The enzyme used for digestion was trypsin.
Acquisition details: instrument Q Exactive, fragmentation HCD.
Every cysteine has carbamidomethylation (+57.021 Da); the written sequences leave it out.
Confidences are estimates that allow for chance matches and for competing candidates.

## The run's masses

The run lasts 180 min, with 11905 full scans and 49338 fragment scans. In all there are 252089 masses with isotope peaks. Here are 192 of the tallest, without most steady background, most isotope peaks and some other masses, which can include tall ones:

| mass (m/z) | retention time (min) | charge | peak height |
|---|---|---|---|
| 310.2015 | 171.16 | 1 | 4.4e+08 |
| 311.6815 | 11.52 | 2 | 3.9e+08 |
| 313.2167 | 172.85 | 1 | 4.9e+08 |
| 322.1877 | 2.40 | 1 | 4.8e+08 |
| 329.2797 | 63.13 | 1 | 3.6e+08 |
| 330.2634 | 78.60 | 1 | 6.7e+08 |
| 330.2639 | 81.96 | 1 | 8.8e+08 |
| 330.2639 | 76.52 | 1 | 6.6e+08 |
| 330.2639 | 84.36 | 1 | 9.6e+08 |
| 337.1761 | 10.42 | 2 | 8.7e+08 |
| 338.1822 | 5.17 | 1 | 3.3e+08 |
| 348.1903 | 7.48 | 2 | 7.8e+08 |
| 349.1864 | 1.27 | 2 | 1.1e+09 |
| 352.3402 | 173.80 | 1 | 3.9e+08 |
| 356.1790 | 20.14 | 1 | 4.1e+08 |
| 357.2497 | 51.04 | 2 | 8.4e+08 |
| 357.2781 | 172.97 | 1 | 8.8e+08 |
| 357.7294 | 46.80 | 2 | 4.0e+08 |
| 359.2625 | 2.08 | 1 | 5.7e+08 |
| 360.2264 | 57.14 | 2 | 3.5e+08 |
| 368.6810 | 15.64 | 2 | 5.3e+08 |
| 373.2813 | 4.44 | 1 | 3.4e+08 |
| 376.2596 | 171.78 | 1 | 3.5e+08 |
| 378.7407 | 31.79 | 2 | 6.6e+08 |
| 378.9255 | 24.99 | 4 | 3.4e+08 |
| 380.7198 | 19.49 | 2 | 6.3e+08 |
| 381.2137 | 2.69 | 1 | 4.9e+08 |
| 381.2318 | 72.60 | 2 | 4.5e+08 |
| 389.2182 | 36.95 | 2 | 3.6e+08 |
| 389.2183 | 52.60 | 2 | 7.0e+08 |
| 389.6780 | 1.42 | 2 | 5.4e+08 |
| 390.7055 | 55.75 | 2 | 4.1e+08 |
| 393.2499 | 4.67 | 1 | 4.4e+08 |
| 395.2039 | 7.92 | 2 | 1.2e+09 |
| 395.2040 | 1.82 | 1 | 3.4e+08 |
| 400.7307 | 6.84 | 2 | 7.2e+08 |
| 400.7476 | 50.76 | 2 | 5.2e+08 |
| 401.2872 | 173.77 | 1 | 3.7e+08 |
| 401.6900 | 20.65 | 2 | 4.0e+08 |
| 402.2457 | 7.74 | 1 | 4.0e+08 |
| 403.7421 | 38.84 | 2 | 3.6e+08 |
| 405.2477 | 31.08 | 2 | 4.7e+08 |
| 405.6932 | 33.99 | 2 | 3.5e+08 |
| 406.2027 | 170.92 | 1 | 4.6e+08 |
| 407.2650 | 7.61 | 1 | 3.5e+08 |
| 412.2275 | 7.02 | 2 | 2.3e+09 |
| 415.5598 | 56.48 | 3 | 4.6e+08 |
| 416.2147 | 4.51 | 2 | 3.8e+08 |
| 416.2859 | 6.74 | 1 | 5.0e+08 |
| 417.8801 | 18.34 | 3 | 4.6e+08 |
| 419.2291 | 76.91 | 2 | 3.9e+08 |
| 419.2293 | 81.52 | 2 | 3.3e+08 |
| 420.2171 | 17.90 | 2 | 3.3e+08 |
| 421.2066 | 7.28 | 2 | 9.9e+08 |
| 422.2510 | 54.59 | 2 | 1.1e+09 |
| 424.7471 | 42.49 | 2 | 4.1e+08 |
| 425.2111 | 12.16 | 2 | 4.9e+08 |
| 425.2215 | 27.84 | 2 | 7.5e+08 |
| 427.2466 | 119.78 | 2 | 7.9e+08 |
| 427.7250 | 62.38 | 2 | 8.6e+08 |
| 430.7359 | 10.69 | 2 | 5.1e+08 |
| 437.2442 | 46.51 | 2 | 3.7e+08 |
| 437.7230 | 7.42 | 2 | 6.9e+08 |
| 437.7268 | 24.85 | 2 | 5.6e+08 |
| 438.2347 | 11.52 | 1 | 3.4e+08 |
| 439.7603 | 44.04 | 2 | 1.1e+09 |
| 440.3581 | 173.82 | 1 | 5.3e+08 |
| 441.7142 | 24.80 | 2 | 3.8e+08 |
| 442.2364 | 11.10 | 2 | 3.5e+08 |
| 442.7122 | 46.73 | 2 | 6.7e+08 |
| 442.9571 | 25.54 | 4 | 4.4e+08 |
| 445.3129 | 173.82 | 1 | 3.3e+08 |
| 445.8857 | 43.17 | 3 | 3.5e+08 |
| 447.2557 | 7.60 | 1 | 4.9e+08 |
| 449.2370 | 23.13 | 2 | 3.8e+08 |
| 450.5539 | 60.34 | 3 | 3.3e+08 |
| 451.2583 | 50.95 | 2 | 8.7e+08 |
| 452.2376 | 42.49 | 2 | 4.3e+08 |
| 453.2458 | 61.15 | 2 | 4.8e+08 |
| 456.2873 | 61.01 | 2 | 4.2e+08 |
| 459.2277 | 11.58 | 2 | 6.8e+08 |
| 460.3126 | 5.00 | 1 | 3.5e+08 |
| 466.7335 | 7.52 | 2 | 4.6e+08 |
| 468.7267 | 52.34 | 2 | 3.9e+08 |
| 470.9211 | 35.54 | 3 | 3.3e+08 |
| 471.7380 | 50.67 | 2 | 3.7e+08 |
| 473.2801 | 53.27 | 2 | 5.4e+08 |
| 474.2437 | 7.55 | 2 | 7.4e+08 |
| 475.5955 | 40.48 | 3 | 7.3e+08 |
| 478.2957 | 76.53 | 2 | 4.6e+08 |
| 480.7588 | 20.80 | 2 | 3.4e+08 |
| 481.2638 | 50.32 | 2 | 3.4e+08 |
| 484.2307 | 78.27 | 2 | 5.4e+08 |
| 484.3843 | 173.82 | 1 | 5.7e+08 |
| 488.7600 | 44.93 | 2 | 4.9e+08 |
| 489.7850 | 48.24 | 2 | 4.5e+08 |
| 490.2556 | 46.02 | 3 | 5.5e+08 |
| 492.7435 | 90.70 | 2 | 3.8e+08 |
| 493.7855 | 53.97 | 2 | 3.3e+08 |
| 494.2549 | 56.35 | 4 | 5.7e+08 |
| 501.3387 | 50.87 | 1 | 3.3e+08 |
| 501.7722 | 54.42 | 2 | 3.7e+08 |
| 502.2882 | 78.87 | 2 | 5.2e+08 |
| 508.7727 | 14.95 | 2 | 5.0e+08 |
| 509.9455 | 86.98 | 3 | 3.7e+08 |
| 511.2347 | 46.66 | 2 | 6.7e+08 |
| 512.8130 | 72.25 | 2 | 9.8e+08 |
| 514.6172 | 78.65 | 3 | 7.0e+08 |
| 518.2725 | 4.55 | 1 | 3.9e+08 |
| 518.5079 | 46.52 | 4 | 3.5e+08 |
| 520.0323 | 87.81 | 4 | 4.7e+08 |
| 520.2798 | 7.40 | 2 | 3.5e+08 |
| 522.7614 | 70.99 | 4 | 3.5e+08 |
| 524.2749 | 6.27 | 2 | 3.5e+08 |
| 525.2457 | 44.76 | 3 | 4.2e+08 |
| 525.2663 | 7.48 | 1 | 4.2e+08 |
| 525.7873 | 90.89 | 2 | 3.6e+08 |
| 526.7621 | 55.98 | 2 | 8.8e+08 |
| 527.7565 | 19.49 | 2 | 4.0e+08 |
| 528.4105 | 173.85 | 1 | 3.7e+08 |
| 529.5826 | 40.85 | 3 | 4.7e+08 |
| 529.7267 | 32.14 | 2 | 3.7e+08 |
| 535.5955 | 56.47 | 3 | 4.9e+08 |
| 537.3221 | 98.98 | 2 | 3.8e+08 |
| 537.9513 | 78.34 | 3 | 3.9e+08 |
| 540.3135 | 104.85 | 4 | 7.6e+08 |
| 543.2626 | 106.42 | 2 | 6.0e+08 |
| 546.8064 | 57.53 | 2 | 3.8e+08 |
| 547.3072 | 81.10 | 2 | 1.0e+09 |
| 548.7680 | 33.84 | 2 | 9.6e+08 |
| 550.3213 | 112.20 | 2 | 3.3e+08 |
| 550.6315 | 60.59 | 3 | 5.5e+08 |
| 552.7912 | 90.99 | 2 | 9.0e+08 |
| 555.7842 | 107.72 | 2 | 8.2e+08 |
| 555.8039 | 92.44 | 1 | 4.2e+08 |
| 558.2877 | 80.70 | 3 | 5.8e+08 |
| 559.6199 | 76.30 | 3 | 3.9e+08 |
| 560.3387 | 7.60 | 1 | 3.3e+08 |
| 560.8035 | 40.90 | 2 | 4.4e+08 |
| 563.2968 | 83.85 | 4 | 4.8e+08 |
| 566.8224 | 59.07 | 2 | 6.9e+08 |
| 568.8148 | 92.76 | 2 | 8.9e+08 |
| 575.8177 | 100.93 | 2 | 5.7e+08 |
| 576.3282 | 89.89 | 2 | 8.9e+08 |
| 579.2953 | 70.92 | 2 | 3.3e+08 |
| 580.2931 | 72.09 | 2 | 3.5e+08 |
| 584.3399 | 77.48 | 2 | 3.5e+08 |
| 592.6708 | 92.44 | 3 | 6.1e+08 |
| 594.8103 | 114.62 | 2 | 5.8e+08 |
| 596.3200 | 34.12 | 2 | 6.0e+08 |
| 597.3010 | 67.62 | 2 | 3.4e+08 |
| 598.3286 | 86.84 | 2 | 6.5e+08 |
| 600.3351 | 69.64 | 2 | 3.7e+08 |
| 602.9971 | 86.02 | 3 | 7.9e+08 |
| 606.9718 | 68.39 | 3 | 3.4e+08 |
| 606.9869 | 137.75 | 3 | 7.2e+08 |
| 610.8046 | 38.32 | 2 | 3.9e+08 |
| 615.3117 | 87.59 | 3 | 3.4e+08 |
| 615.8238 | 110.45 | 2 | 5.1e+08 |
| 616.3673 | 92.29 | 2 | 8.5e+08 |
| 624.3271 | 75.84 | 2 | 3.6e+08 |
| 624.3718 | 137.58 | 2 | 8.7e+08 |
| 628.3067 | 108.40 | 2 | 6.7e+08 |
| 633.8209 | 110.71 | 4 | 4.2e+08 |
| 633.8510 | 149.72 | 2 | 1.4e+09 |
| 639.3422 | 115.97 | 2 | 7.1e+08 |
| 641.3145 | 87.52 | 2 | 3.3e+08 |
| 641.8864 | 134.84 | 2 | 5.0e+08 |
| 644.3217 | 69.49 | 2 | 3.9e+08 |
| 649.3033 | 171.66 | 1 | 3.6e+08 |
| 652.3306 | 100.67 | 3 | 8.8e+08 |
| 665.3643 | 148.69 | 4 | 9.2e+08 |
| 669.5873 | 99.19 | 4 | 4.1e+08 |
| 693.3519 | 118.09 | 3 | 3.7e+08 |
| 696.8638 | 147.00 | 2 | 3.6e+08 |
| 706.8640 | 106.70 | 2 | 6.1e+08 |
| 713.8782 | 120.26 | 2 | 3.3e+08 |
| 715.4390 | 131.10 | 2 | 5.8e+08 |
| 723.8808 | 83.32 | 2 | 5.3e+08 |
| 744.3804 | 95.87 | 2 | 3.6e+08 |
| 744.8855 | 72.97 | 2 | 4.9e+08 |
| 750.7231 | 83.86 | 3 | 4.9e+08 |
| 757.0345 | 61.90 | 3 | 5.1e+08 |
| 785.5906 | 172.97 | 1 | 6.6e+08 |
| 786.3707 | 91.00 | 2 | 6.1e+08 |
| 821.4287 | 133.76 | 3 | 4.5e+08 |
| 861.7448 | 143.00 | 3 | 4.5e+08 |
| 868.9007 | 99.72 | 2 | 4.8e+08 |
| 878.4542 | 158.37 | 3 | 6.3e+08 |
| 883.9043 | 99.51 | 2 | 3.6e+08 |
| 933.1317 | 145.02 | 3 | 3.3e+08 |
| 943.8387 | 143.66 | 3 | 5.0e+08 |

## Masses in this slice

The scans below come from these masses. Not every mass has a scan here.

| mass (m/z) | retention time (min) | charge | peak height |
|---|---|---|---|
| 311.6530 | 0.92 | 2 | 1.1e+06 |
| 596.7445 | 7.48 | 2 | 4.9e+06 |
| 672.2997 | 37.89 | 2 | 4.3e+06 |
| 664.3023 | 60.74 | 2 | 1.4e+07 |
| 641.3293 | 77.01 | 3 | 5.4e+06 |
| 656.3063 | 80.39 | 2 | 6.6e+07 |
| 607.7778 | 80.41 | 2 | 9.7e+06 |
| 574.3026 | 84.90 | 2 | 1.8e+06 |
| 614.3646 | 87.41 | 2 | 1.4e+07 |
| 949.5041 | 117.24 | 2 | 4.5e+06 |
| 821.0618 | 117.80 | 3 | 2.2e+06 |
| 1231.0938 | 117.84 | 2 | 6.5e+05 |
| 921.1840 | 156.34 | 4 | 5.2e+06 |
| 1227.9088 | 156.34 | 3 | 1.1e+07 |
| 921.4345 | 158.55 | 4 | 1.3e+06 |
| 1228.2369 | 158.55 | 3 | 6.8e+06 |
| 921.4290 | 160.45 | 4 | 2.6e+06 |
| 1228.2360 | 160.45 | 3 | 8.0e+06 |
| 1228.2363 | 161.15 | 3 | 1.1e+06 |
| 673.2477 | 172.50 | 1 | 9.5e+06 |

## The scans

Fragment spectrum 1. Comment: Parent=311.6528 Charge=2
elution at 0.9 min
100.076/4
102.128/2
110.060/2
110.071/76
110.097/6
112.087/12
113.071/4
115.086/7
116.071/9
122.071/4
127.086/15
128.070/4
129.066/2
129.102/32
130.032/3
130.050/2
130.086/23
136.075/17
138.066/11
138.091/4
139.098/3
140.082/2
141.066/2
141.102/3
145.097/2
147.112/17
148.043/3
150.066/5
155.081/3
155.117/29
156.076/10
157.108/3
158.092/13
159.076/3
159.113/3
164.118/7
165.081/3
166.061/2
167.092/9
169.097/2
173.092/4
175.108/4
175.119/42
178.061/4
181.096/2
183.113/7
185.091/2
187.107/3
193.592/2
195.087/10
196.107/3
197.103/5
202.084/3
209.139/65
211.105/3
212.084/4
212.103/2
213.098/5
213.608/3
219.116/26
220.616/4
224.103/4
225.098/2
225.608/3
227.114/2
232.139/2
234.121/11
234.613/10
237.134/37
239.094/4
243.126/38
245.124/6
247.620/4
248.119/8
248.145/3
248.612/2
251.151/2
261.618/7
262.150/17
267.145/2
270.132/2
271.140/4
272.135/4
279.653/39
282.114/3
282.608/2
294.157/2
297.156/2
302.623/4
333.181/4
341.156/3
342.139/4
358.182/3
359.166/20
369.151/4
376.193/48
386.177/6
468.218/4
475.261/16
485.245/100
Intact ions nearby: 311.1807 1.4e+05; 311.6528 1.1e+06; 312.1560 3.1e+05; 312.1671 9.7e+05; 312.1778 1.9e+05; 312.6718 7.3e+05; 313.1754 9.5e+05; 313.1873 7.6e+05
Candidate sequences: unidentified

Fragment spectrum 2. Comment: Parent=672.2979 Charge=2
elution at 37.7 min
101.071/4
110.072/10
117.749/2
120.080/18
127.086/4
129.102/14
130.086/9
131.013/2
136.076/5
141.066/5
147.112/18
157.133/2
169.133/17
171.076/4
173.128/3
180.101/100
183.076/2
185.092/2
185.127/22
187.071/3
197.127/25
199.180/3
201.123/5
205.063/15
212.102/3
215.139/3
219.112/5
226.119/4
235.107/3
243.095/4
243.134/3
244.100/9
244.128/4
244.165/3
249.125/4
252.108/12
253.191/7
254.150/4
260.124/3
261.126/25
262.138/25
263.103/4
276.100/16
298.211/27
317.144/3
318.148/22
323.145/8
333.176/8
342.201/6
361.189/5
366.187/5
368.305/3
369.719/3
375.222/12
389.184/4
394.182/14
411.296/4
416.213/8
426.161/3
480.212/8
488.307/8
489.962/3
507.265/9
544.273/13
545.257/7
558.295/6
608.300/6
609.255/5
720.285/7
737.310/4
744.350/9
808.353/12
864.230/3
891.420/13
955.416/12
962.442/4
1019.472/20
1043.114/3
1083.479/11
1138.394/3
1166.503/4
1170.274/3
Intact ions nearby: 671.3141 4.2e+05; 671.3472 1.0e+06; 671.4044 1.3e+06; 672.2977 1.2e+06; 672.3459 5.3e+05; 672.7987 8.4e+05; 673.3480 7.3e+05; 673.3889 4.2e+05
Candidate sequences:
* LM[Oxidation]GAFAQEM[Oxidation]ADK 0.99
Assignments: 101.071 immonium Q, 120.080 immonium F, 129.102 y1-H2O, 130.086 y1-NH3, 147.112 y1, 197.127 b2-CH4SO, 244.128 y2-H2O, 254.150 b3-CH4SO, 261.126 b2, 262.138 y2, 276.100 internal M[Oxidation]GA, 318.148 b3, 333.176 y3, 361.189 a4, 389.184 b4, 416.213 y4-CH4SO, 480.212 y4, 545.257 y5-CH4SO, 609.255 y5, 720.285 y6-NH3, 737.310 y6, 744.350 y7-CH4SO, 808.353 y7, 891.420 y8-CH4SO, 955.416 y8, 1019.472 y10-CH4SO, 1083.479 y10

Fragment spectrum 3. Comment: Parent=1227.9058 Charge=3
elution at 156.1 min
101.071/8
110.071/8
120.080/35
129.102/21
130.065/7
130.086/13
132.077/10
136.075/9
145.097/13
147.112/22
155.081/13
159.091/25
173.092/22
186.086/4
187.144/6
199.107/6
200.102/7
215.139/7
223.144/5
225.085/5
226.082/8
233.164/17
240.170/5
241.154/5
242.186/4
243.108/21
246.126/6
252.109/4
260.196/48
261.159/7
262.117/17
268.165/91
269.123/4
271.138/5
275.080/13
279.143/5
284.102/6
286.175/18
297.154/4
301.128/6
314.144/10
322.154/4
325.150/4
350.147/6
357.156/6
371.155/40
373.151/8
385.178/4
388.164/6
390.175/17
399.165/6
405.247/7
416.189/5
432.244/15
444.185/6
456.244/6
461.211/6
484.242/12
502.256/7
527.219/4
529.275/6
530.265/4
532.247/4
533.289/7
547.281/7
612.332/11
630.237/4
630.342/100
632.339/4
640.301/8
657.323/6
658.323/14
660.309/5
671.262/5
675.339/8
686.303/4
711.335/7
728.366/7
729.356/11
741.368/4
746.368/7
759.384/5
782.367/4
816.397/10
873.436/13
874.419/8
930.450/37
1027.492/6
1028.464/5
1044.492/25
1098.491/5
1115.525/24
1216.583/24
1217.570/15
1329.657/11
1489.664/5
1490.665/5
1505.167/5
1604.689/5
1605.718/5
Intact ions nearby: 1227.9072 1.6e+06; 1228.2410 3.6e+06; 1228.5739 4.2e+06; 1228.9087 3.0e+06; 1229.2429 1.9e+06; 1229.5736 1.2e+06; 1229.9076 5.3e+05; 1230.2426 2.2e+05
Candidate sequences:
* ATIFNQAAQVWNHTFYWNCLTANGGGEPTGDLK 0.99
Assignments: 101.071 immonium Q, 110.071 immonium H, 120.080 immonium F, 129.102 y1-H2O, 130.086 y1-NH3, 136.075 immonium Y, 145.097 a2, 147.112 y1, 155.081 b2-H2O, 159.091 immonium W, 173.092 b2, 186.086 internal AN, 187.144 internal TI-CO, 199.107 internal PT, 200.102 internal QA, 215.139 internal TI, 233.164 internal IF-CO, 242.186 y2-H2O, 243.108 internal NQ, 252.109 internal NH, 260.196 y2, 261.159 internal IF, 262.117 internal FN, 268.165 b3-H2O, 271.138 internal QAA, 275.080 internal NC, 286.175 b3, 301.128 internal WN, 314.144 internal NQA, 322.154 internal YW-CO, 350.147 internal YW, 371.155 internal PTGD, 385.178 internal NQAA, 388.164 internal NCL, 390.175 internal FNQ, 432.244 y4, 461.211 internal FNQA, 529.275 b5-H2O, 530.265 b5-NH3, 533.289 y5, 547.281 b5, 612.332 y6-H2O, 630.342 y6, 658.323 b6-NH3, 675.339 b6, 728.366 b7-H2O, 729.356 b7-NH3, 741.368 b13^2, 759.384 y7, 816.397 y8, 873.436 y9, 930.450 y10, 1044.492 y11, 1098.491 y12-NH3, 1115.525 y12, 1216.583 y13, 1329.657 y14

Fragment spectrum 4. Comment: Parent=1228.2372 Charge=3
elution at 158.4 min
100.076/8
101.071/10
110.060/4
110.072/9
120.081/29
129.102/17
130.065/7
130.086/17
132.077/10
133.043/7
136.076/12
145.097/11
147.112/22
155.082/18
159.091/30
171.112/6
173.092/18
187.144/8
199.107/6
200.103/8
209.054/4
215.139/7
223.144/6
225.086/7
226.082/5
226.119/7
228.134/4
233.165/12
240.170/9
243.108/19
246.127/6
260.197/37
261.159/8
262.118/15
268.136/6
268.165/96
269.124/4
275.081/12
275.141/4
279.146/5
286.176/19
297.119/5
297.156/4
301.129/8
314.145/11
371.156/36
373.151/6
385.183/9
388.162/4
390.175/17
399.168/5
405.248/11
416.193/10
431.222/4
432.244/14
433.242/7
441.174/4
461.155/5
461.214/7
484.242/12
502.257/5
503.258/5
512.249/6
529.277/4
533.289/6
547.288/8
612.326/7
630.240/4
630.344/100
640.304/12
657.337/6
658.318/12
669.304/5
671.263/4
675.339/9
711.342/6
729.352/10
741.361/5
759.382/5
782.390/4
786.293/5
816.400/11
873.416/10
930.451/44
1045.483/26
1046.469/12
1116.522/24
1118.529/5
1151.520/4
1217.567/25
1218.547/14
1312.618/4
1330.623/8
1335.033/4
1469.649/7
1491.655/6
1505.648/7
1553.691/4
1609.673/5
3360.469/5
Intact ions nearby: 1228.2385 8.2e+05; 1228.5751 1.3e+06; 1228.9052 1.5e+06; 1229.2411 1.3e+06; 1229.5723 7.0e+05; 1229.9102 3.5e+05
Compared with scan 3, this peptide measures about 0.99 Da heavier. Recurring here: scan 3's y2, y4, y5, y6, y7, y8, y9 and y10. Moved by the same mass: that scan's y11 to 1045.483, y12 to 1116.522, y13 to 1217.567, y14 to 1330.623.
Candidate sequences:
* ATIFNQAAQVWNHTFYWNCLTAN[Deamidated]GGGEPTGDLK 0.99
Assignments: 101.071 immonium Q, 110.072 immonium H, 120.081 immonium F, 129.102 y1-H2O, 130.086 y1-NH3, 133.043 immonium C(cam), 136.076 immonium Y, 145.097 a2, 147.112 y1, 155.082 b2-H2O, 159.091 immonium W, 171.112 internal PT-CO, 173.092 b2, 187.144 internal TI-CO, 199.107 internal PT, 200.103 internal QA, 215.139 internal TI, 228.134 internal QV, 233.165 internal IF-CO, 243.108 internal NQ, 260.197 y2, 261.159 internal IF, 262.118 internal FN, 268.165 b3-H2O, 275.081 internal NC, 286.176 b3, 301.129 internal WN, 314.145 internal NQA, 371.156 internal PTGD, 385.183 internal NQAA, 388.162 internal NCL, 390.175 internal FNQ, 405.248 a4, 432.244 y4, 433.242 b4, 461.214 internal FNQA, 484.242 internal PTGDL, 503.258 internal IFNQ, 529.277 b5-H2O, 533.289 y5, 547.288 b5, 612.326 y6-H2O, 630.344 y6, 657.337 b6-H2O, 658.318 b6-NH3, 675.339 b6, 729.352 b7-NH3, 741.361 b13^2, 759.382 y7, 816.400 y8, 873.416 y9, 930.451 y10, 1045.483 y11, 1116.522 y12, 1217.567 y13, 1218.547 y22-NH3^2, 1312.618 y14-H2O, 1330.623 y14

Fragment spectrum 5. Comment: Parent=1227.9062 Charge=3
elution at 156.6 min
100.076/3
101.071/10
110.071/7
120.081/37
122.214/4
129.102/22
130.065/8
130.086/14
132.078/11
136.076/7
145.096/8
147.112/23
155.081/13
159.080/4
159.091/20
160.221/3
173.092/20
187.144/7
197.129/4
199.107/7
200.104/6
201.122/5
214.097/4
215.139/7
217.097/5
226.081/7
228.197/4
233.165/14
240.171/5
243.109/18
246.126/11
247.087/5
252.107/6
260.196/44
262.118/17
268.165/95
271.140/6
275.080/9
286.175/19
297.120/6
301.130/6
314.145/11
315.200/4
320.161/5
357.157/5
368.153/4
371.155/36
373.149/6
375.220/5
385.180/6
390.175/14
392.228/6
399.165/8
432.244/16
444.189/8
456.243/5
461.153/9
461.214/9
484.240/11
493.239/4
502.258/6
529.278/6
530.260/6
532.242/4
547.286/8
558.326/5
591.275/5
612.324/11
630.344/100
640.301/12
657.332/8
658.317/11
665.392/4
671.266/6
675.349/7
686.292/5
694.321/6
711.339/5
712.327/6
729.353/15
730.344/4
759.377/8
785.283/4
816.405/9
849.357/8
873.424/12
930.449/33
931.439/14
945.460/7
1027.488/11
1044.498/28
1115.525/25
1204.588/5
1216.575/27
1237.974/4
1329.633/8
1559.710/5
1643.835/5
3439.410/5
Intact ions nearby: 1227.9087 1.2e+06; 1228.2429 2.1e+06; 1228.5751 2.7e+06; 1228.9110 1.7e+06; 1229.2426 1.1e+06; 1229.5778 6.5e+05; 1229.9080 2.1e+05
The same precursor as scan 3. Recurring here: that scan's y6, y7, y8, y9, y10, y11, y12 and y13.
Candidate sequences:
* ATIFNQAAQVWNHTFYWNCLTANGGGEPTGDLK 0.99
Assignments: 101.071 immonium Q, 110.071 immonium H, 120.081 immonium F, 129.102 y1-H2O, 130.086 y1-NH3, 136.076 immonium Y, 145.096 a2, 147.112 y1, 155.081 b2-H2O, 159.091 immonium W, 173.092 b2, 187.144 internal TI-CO, 197.129 internal TI-H2O, 199.107 internal PT, 200.104 internal QA, 215.139 internal TI, 243.109 internal NQ, 247.087 internal NC-CO, 252.107 internal NH, 260.196 y2, 262.118 internal FN, 268.165 b3-H2O, 271.140 internal QAA, 275.080 internal NC, 286.175 b3, 301.130 internal WN, 314.145 internal NQA, 371.155 internal PTGD, 375.220 y3, 385.180 internal NQAA, 390.175 internal FNQ, 432.244 y4, 461.214 internal FNQA, 484.240 internal PTGDL, 529.278 b5-H2O, 530.260 b5-NH3, 547.286 b5, 612.324 y6-H2O, 630.344 y6, 657.332 b6-H2O, 658.317 b6-NH3, 675.349 b6, 729.353 b7-NH3, 759.377 y7, 816.405 y8, 873.424 y9, 930.449 y10, 1044.498 y11, 1115.525 y12, 1216.575 y13, 1559.710 y28-NH3^2

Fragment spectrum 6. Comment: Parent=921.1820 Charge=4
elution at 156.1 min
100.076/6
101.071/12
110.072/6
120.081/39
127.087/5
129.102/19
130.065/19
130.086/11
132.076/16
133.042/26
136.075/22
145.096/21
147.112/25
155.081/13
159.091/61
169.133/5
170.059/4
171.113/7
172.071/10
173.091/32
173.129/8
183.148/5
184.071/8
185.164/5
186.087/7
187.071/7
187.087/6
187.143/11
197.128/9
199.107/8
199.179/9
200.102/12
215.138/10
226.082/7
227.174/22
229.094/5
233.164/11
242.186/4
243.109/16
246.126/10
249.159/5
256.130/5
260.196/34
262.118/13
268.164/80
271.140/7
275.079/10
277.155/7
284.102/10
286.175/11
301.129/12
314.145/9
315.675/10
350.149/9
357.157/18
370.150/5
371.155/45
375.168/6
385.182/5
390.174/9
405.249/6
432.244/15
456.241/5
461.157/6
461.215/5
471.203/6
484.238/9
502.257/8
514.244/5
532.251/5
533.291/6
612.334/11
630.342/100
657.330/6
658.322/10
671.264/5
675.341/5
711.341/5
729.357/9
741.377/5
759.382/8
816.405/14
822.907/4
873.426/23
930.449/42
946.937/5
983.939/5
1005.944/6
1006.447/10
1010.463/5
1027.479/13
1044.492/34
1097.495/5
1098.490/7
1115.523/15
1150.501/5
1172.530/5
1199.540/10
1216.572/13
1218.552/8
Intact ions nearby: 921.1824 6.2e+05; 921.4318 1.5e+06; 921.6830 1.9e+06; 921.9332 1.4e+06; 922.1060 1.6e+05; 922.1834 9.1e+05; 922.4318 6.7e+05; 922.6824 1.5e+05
Same neutral mass as scan 5, in a different charge state. Recurring here: that scan's y6, y7, y8, y9, y10, y11, y12 and y13.
Candidate sequences:
* ATIFNQAAQVWNHTFYWNCLTANGGGEPTGDLK 0.99
Assignments: 101.071 immonium Q, 110.072 immonium H, 120.081 immonium F, 129.102 y1-H2O, 130.086 y1-NH3, 133.042 immonium C(cam), 136.075 immonium Y, 145.096 a2, 147.112 y1, 155.081 b2-H2O, 159.091 immonium W, 171.113 internal PT-CO, 172.071 internal NG, 173.091 b2, 186.087 internal AN, 187.071 internal GE, 187.143 internal TI-CO, 197.128 internal TI-H2O, 199.107 internal PT, 200.102 internal QA, 215.138 internal TI, 229.094 internal NGG, 242.186 y2-H2O, 243.109 internal NQ, 256.130 internal PTG, 260.196 y2, 262.118 internal FN, 268.164 b3-H2O, 271.140 internal QAA, 275.079 internal NC, 286.175 b3, 301.129 internal WN, 314.145 internal NQA, 315.675 y6^2, 350.149 internal YW, 357.157 internal CLT-H2O, 371.155 internal PTGD, 375.168 internal CLT, 385.182 internal NQAA, 390.174 internal FNQ, 432.244 y4, 461.157 internal WNC, 461.215 internal FNQA, 484.238 internal PTGDL, 533.291 y5, 612.334 y6-H2O, 630.342 y6, 657.330 b6-H2O, 658.322 b6-NH3, 675.341 b6, 729.357 b7-NH3, 759.382 y7, 816.405 y8, 873.426 y9, 930.449 y10, 1044.492 y11, 1115.523 y12, 1199.540 y13-NH3, 1216.572 y13

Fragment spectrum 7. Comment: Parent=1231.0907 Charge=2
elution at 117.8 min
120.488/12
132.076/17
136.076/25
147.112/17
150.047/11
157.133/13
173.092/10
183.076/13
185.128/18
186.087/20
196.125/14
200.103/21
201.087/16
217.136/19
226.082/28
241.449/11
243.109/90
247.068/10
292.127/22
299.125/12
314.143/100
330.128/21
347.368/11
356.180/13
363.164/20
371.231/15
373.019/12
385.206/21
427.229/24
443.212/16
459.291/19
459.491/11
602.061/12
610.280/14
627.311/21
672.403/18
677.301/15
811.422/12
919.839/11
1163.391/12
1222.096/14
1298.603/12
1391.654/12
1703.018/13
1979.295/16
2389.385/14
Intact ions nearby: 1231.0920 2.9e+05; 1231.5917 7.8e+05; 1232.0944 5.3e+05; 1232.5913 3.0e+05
Candidate sequences:
* NQAIEALAGDAEAEGYADNVAQIK 0.90
Assignments: 136.076 immonium Y, 147.112 y1, 157.133 internal AI-CO, 173.092 internal EA-CO, 183.076 internal EA-H2O, 185.128 internal AI, 200.103 internal QA, 201.087 internal EA, 226.082 b2-NH3, 243.109 b2, 292.127 internal GYA, 314.143 b3, 330.128 internal EAE, 371.231 y3-NH3, 385.206 internal AIEA, 427.229 b4, 459.291 y4, 610.280 b6-NH3, 627.311 b6, 672.403 y6, 811.422 b8, 1222.096 parent-H2O^2

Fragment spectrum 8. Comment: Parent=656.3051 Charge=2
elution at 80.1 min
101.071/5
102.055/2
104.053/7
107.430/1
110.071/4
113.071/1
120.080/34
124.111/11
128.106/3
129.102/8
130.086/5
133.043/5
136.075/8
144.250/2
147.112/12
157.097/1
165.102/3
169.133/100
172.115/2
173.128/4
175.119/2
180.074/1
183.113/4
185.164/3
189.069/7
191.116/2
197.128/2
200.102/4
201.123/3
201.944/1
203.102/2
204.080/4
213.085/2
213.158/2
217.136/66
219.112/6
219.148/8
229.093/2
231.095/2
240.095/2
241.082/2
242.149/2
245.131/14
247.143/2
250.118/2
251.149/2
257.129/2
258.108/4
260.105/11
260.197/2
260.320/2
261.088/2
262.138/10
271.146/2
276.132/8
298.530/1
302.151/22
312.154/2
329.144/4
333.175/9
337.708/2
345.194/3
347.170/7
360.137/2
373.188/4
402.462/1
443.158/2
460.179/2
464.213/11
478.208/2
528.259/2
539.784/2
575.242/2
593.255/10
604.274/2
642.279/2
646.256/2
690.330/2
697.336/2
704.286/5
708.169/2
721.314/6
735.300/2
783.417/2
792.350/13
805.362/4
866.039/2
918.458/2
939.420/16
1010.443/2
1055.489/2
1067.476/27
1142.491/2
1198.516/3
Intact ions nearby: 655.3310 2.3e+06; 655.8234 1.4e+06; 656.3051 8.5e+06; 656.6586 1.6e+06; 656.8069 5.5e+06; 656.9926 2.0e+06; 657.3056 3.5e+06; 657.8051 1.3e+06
Compared with scan 2, the neutral mass is about 31.99 Da lighter. Shared peaks include that scan's y1, y2 and y3.
Candidate sequences:
* LMGAFAQEMADK 0.99
Assignments: 101.071 immonium Q, 102.055 immonium E, 104.053 immonium M, 120.080 immonium F, 129.102 y1-H2O, 130.086 y1-NH3, 147.112 y1, 189.069 internal MG, 191.116 internal AF-CO, 200.102 internal AQ, 217.136 a2, 219.112 internal AF, 240.095 internal QE-H2O, 245.131 b2, 258.108 internal QE, 260.105 internal MGA, 261.088 internal EM, 262.138 y2, 276.132 internal GAF, 302.151 b3, 329.144 internal AQE, 333.175 y3, 345.194 a4, 347.170 internal FAQ, 373.188 b4, 464.213 y4, 575.242 y5-H2O, 593.255 y5, 704.286 y6-NH3, 721.314 y6, 792.350 y7, 939.420 y8, 1067.476 y10, 1198.516 y11

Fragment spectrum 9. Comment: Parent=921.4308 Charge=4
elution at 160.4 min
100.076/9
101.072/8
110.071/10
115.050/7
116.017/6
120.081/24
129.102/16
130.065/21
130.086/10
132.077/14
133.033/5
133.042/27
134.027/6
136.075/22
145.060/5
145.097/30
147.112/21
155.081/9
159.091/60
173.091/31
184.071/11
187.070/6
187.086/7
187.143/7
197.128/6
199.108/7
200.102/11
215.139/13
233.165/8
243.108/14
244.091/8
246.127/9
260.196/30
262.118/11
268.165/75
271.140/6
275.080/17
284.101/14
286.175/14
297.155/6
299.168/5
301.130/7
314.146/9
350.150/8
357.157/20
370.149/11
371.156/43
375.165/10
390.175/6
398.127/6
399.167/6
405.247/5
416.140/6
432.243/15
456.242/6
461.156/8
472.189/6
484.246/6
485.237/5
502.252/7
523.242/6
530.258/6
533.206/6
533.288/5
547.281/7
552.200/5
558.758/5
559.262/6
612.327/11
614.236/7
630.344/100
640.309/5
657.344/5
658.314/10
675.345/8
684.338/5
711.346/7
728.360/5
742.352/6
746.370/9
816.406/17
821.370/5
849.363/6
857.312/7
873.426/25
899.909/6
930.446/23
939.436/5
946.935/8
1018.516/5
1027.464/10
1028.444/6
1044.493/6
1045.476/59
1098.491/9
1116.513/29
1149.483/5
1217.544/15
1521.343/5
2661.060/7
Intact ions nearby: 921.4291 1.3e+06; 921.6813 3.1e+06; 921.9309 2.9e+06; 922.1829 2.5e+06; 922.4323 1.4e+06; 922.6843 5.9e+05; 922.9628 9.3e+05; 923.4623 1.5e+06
Same neutral mass as scan 4, at another charge, but 2 min later. The peaks in common include scan 4's y5, y6, y8, y9, y10, y11, y12 and y13.
Candidate sequences:
* ATIFNQAAQVWNHTFYWNCLTAN[Deamidated]GGGEPTGDLK 0.99
Assignments: 101.072 immonium Q, 110.071 immonium H, 115.050 internal GG, 120.081 immonium F, 129.102 y1-H2O, 130.086 y1-NH3, 133.042 immonium C(cam), 136.075 immonium Y, 145.097 a2, 147.112 y1, 155.081 b2-H2O, 159.091 immonium W, 173.091 b2, 187.070 internal AN[Deamidated], 187.143 internal TI-CO, 197.128 internal TI-H2O, 199.108 internal PT, 200.102 internal QA, 215.139 internal TI, 243.108 internal NQ, 244.091 internal AN[Deamidated]G, 260.196 y2, 262.118 internal FN, 268.165 b3-H2O, 271.140 internal QAA, 275.080 internal NC, 286.175 b3, 299.168 internal AQV, 301.130 internal WN, 314.146 internal NQA, 350.150 internal YW, 357.157 internal CLT-H2O, 371.156 internal PTGD, 375.165 internal CLT, 390.175 internal FNQ, 432.243 y4, 461.156 internal WNC, 523.242 y11^2, 530.258 b5-NH3, 533.288 y5, 547.281 b5, 558.758 y12^2, 559.262 y12^2 13C, 612.327 y6-H2O, 630.344 y6, 658.314 b6-NH3, 675.345 b6, 728.360 b7-H2O, 742.352 y7-NH3, 746.370 b7, 816.406 y8, 873.426 y9, 930.446 y10, 1027.464 y11-H2O, 1028.444 y11-NH3, 1045.476 y11, 1098.491 y12-H2O, 1116.513 y12, 1217.544 y13

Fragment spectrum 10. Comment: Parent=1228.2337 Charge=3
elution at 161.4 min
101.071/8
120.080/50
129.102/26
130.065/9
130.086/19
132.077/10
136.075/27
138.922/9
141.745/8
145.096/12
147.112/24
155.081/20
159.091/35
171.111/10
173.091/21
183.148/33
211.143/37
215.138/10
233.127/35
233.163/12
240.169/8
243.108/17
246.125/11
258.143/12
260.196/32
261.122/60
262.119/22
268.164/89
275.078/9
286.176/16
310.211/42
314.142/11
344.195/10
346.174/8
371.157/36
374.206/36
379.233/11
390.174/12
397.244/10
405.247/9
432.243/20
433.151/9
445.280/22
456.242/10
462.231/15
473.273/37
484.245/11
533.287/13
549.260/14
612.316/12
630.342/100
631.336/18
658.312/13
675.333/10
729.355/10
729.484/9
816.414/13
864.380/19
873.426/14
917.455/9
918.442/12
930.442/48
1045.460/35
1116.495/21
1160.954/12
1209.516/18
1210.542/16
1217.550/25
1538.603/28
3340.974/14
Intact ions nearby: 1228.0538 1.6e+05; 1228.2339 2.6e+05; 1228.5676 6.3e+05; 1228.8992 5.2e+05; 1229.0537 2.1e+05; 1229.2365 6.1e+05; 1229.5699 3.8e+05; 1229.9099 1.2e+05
Same precursor as scan 4, but 3 min later. Shared peaks include that scan's y4, y5, y6, y8, y9, y10, y11 and y13.
Candidate sequences:
* ATIFNQAAQVWNHTFYWNCLTAN[Deamidated]GGGEPTGDLK 0.90
Assignments: 101.071 immonium Q, 120.080 immonium F, 129.102 y1-H2O, 130.086 y1-NH3, 136.075 immonium Y, 145.096 a2, 147.112 y1, 155.081 b2-H2O, 159.091 immonium W, 173.091 b2, 215.138 internal TI, 243.108 internal NQ, 258.143 y5-H2O^2, 260.196 y2, 262.119 internal FN, 268.164 b3-H2O, 275.078 internal NC, 286.176 b3, 314.142 internal NQA, 371.157 internal PTGD, 390.174 internal FNQ, 432.243 y4, 533.287 y5, 630.342 y6, 658.312 b6-NH3, 675.333 b6, 729.355 b7-NH3, 816.414 y8, 873.426 y9, 930.442 y10, 1045.460 y11, 1116.495 y12, 1217.550 y13

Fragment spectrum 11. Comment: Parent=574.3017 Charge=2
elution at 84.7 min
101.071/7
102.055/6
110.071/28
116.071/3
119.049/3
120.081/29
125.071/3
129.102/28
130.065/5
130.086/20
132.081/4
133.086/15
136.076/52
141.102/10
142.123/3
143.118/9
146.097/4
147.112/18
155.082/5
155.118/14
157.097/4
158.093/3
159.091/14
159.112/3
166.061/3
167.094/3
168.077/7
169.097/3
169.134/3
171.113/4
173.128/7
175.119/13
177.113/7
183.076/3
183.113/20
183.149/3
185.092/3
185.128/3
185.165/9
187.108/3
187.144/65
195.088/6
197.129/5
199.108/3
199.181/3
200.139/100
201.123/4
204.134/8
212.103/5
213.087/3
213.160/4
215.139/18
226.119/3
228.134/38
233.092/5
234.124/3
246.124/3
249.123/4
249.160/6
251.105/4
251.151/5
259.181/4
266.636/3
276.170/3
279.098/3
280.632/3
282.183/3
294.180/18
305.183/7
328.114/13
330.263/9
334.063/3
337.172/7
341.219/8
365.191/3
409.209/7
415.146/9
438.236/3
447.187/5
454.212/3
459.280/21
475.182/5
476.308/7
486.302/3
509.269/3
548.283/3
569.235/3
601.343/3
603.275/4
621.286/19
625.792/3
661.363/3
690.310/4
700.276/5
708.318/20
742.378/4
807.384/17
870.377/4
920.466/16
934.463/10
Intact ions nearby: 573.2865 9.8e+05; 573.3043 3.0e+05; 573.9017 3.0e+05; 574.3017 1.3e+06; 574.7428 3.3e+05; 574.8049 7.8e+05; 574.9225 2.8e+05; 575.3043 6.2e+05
Candidate sequences:
* NIIVSPDDFK 0.99
Assignments: 120.081 immonium F, 129.102 y1-H2O, 130.086 y1-NH3, 147.112 y1, 200.139 a2, 228.134 b2, 276.170 y2-H2O, 294.180 y2, 328.114 internal PDD, 341.219 b3, 409.209 y3, 415.146 internal SPDD, 475.182 internal PDDF, 603.275 y5-H2O, 621.286 y5, 690.310 y6-H2O, 708.318 y6, 807.384 y7, 920.466 y8

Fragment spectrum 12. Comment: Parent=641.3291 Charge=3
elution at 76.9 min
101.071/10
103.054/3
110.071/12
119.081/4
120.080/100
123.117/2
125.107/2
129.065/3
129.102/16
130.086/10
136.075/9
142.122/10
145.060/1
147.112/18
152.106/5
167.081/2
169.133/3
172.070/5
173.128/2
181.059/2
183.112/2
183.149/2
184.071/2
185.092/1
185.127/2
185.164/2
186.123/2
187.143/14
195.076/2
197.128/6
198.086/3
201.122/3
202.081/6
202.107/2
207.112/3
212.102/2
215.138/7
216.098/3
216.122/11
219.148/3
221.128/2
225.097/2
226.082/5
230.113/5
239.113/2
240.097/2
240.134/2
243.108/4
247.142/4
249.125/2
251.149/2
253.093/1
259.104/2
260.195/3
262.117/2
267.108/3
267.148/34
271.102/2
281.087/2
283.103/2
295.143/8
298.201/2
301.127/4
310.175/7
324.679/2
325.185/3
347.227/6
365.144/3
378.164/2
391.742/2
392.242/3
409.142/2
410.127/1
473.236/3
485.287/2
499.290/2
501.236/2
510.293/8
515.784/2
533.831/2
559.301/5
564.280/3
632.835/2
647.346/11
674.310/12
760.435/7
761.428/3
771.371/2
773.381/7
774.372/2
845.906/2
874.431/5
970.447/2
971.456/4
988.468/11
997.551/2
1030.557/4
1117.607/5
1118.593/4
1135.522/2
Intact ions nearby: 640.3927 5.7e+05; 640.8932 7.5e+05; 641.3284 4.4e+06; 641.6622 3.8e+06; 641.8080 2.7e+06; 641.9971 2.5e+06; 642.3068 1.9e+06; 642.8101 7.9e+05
Candidate sequences:
* LTQNGGSFSGNVIHYSLK 0.99
Assignments: 101.071 immonium Q, 110.071 immonium H, 120.080 immonium F, 129.102 y1-H2O, 130.086 y1-NH3, 136.075 immonium Y, 145.060 internal GS, 147.112 y1, 172.070 internal NG, 173.128 internal SL-CO, 183.112 internal SL-H2O, 184.071 internal GGS-H2O, 187.143 a2, 197.128 b2-H2O, 201.122 internal SL, 202.081 internal GGS, 212.102 internal TQ-H2O, 215.138 b2, 230.113 internal TQ, 243.108 internal QN, 251.149 internal IH, 259.104 internal SGN, 260.195 y2, 301.127 internal HY, 325.185 b3-H2O, 347.227 y3, 510.293 y4, 515.784 y9^2, 559.301 y10^2, 632.835 y11^2, 647.346 y5, 760.435 y6, 845.906 y16-NH3^2, 1030.557 y9, 1117.607 y10

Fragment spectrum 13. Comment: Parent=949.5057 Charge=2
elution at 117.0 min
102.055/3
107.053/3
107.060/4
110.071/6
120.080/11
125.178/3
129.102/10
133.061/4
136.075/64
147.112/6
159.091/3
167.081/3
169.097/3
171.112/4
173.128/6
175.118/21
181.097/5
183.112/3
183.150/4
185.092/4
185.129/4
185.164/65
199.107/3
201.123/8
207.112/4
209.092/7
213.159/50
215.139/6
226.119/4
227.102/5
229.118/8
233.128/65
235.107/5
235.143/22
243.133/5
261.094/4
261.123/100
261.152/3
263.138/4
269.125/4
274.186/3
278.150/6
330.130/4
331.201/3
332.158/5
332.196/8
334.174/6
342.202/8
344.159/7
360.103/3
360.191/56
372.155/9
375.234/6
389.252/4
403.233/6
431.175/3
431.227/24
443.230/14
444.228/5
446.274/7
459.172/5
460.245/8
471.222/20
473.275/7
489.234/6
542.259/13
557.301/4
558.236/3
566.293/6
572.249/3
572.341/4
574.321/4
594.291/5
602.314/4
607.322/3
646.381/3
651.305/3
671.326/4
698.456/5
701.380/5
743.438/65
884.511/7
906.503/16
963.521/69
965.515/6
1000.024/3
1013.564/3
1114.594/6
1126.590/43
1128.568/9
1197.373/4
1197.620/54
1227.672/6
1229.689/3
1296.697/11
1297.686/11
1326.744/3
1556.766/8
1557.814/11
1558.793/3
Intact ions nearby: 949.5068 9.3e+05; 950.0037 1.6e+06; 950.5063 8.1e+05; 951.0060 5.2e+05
Candidate sequences:
* IEDDVVITEGEPLVLTR 0.90
Assignments: 102.055 immonium E, 175.118 y1, 215.139 a2, 243.133 b2, 389.252 y3, 572.249 b5, 671.326 b6, 698.456 y6, 884.511 y8, 1013.564 y9, 1114.594 y10, 1227.672 y11, 1326.744 y12

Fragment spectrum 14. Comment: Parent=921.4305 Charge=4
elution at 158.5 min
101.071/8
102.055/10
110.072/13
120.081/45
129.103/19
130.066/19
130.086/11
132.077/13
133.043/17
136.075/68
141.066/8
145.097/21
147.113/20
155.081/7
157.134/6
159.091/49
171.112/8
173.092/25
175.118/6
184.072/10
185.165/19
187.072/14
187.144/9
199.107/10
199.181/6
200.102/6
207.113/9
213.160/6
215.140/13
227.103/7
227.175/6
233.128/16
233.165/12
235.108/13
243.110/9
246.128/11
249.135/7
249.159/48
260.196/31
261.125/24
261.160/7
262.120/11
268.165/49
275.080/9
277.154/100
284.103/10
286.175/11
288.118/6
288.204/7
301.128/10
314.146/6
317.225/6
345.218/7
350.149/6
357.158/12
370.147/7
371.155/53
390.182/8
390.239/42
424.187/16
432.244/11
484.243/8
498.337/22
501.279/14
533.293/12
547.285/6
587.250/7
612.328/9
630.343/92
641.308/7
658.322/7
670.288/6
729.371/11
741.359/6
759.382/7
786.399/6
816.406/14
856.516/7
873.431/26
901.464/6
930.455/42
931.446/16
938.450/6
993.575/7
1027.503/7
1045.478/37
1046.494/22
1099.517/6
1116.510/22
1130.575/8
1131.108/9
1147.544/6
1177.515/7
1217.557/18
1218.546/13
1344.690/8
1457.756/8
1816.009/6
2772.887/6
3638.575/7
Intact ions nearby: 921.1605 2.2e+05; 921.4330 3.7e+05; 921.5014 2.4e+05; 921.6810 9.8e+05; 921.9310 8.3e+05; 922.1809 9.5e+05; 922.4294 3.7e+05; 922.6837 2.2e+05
Same precursor as scan 9, but 2 min earlier. Shared peaks include that scan's y5, y6, y8, y9, y10, y11, y12 and y13.
Candidate sequences:
* ATIFNQAAQVWNHTFYWNCLTAN[Deamidated]GGGEPTGDLK 0.98
Assignments: 101.071 immonium Q, 102.055 immonium E, 110.072 immonium H, 120.081 immonium F, 129.103 y1-H2O, 130.086 y1-NH3, 133.043 immonium C(cam), 136.075 immonium Y, 145.097 a2, 147.113 y1, 155.081 b2-H2O, 159.091 immonium W, 171.112 internal PT-CO, 173.092 b2, 187.072 internal AN[Deamidated], 187.144 internal TI-CO, 199.107 internal PT, 200.102 internal QA, 215.140 internal TI, 227.103 internal EP, 233.165 internal IF-CO, 243.110 internal NQ, 260.196 y2, 261.160 internal IF, 262.120 internal FN, 268.165 b3-H2O, 275.080 internal NC, 286.175 b3, 288.118 internal TAN[Deamidated], 301.128 internal WN, 314.146 internal NQA, 350.149 internal YW, 371.155 internal PTGD, 432.244 y4, 533.293 y5, 547.285 b5, 612.328 y6-H2O, 630.343 y6, 658.322 b6-NH3, 741.359 b13^2, 759.382 y7, 816.406 y8, 873.431 y9, 930.455 y10, 938.450 b16-NH3^2, 1027.503 b10-NH3, 1045.478 y11, 1116.510 y12, 1217.557 y13, 1218.546 y22-NH3^2, 1344.690 b12

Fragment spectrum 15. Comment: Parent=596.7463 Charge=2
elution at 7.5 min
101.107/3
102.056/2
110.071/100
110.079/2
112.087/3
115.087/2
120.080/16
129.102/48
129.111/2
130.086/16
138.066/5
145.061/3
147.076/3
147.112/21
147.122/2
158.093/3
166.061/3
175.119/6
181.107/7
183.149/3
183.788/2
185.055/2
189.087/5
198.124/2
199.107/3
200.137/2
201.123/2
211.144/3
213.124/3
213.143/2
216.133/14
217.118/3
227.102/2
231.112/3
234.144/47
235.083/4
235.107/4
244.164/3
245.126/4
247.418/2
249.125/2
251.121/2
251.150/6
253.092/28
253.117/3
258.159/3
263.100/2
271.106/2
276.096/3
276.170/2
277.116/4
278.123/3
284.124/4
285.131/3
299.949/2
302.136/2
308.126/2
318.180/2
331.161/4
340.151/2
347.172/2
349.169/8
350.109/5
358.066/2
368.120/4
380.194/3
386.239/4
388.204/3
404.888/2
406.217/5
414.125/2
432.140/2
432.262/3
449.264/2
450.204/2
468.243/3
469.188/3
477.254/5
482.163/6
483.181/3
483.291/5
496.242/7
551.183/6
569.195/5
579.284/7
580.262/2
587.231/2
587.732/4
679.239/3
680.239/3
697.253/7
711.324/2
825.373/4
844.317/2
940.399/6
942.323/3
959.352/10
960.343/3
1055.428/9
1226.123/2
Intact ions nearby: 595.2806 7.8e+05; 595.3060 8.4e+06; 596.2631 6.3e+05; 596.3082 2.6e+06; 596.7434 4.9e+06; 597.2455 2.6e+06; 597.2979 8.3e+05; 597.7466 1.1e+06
Candidate sequences:
* HDDNSQFDSK 0.99
Assignments: 101.107 immonium K, 110.071 immonium H, 120.080 immonium F, 129.102 y1-H2O, 130.086 y1-NH3, 147.112 y1, 216.133 y2-H2O, 217.118 y2-NH3, 234.144 y2, 235.083 b2-H2O, 235.107 internal FD-CO, 253.092 b2, 263.100 internal FD, 276.096 b5-H2O^2, 331.161 y3-H2O, 349.169 y3, 350.109 b3-H2O, 368.120 b3, 482.163 b4, 496.242 y4, 551.183 b5-H2O, 569.195 b5, 587.732 parent-H2O^2, 679.239 b6-H2O, 697.253 b6, 711.324 y6, 825.373 y7, 844.317 b7, 940.399 y8, 942.323 b8-NH3, 959.352 b8, 1055.428 y9

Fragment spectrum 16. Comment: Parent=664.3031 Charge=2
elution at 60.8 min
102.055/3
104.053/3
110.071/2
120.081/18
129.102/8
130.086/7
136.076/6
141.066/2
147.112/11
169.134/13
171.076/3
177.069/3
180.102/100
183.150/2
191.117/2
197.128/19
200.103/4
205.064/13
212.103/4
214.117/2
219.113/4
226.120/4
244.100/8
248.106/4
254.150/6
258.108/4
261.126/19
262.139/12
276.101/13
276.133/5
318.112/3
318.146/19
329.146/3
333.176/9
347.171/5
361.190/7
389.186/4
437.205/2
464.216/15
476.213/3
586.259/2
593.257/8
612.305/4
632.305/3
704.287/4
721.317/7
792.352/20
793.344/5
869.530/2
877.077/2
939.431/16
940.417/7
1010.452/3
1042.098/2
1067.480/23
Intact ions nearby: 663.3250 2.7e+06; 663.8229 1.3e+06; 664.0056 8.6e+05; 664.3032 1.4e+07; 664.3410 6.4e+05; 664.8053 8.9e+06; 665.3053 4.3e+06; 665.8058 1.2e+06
Relative to scan 2, this peptide measures about 15.99 Da lighter. The peaks in common include that scan's b2, b3, b4, y1, y2 and y3. Moved by the same mass: that scan's y4 to 464.216, y5 to 593.257, y6 to 721.317, y7 to 792.352, y8 to 939.431.
Candidate sequences:
* LM[Oxidation]GAFAQEMADK 0.99
Assignments: 102.055 immonium E, 104.053 immonium M, 120.081 immonium F, 129.102 y1-H2O, 130.086 y1-NH3, 147.112 y1, 177.069 internal M[Oxidation]G-CO, 191.117 internal AF-CO, 197.128 b2-CH4SO, 200.103 internal AQ, 205.064 internal M[Oxidation]G, 219.113 internal AF, 254.150 b3-CH4SO, 258.108 internal QE, 261.126 b2, 262.139 y2, 276.101 internal M[Oxidation]GA, 276.133 internal GAF, 318.112 internal MAD, 318.146 b3, 329.146 internal AQE, 333.176 y3, 347.171 internal FAQ, 361.190 a4, 389.186 b4, 464.216 y4, 476.213 internal FAQE, 593.257 y5, 632.305 parent-CH4SO^2, 704.287 y6-NH3, 721.317 y6, 792.352 y7, 939.431 y8, 1010.452 y9, 1067.480 y10

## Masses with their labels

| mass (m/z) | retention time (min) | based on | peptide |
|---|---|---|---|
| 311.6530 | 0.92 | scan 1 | unknown |
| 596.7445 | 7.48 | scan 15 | HDDNSQFDSK |
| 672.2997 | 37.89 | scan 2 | LM[Oxidation]GAFAQEM[Oxidation]ADK |
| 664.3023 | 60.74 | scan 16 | LM[Oxidation]GAFAQEMADK |
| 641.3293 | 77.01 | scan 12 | LTQNGGSFSGNVIHYSLK |
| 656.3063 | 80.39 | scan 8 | LMGAFAQEMADK |
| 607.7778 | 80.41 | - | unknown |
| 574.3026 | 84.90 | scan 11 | NIIVSPDDFK |
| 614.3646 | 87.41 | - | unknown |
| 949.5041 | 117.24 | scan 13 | IEDDVVITEGEPLVLTR |
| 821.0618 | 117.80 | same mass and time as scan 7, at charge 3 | NQAIEALAGDAEAEGYADNVAQIK |
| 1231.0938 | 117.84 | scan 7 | NQAIEALAGDAEAEGYADNVAQIK |
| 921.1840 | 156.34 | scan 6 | ATIFNQAAQVWNHTFYWNCLTANGGGEPTGDLK |
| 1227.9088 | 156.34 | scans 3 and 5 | ATIFNQAAQVWNHTFYWNCLTANGGGEPTGDLK |
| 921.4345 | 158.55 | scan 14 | ATIFNQAAQVWNHTFYWNCLTAN[Deamidated]GGGEPTGDLK |
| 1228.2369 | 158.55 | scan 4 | ATIFNQAAQVWNHTFYWNCLTAN[Deamidated]GGGEPTGDLK |
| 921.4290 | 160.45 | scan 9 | ATIFNQAAQVWNHTFYWNCLTAN[Deamidated]GGGEPTGDLK |
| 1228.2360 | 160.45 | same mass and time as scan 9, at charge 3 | ATIFNQAAQVWNHTFYWNCLTAN[Deamidated]GGGEPTGDLK |
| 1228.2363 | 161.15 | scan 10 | ATIFNQAAQVWNHTFYWNCLTAN[Deamidated]GGGEPTGDLK |
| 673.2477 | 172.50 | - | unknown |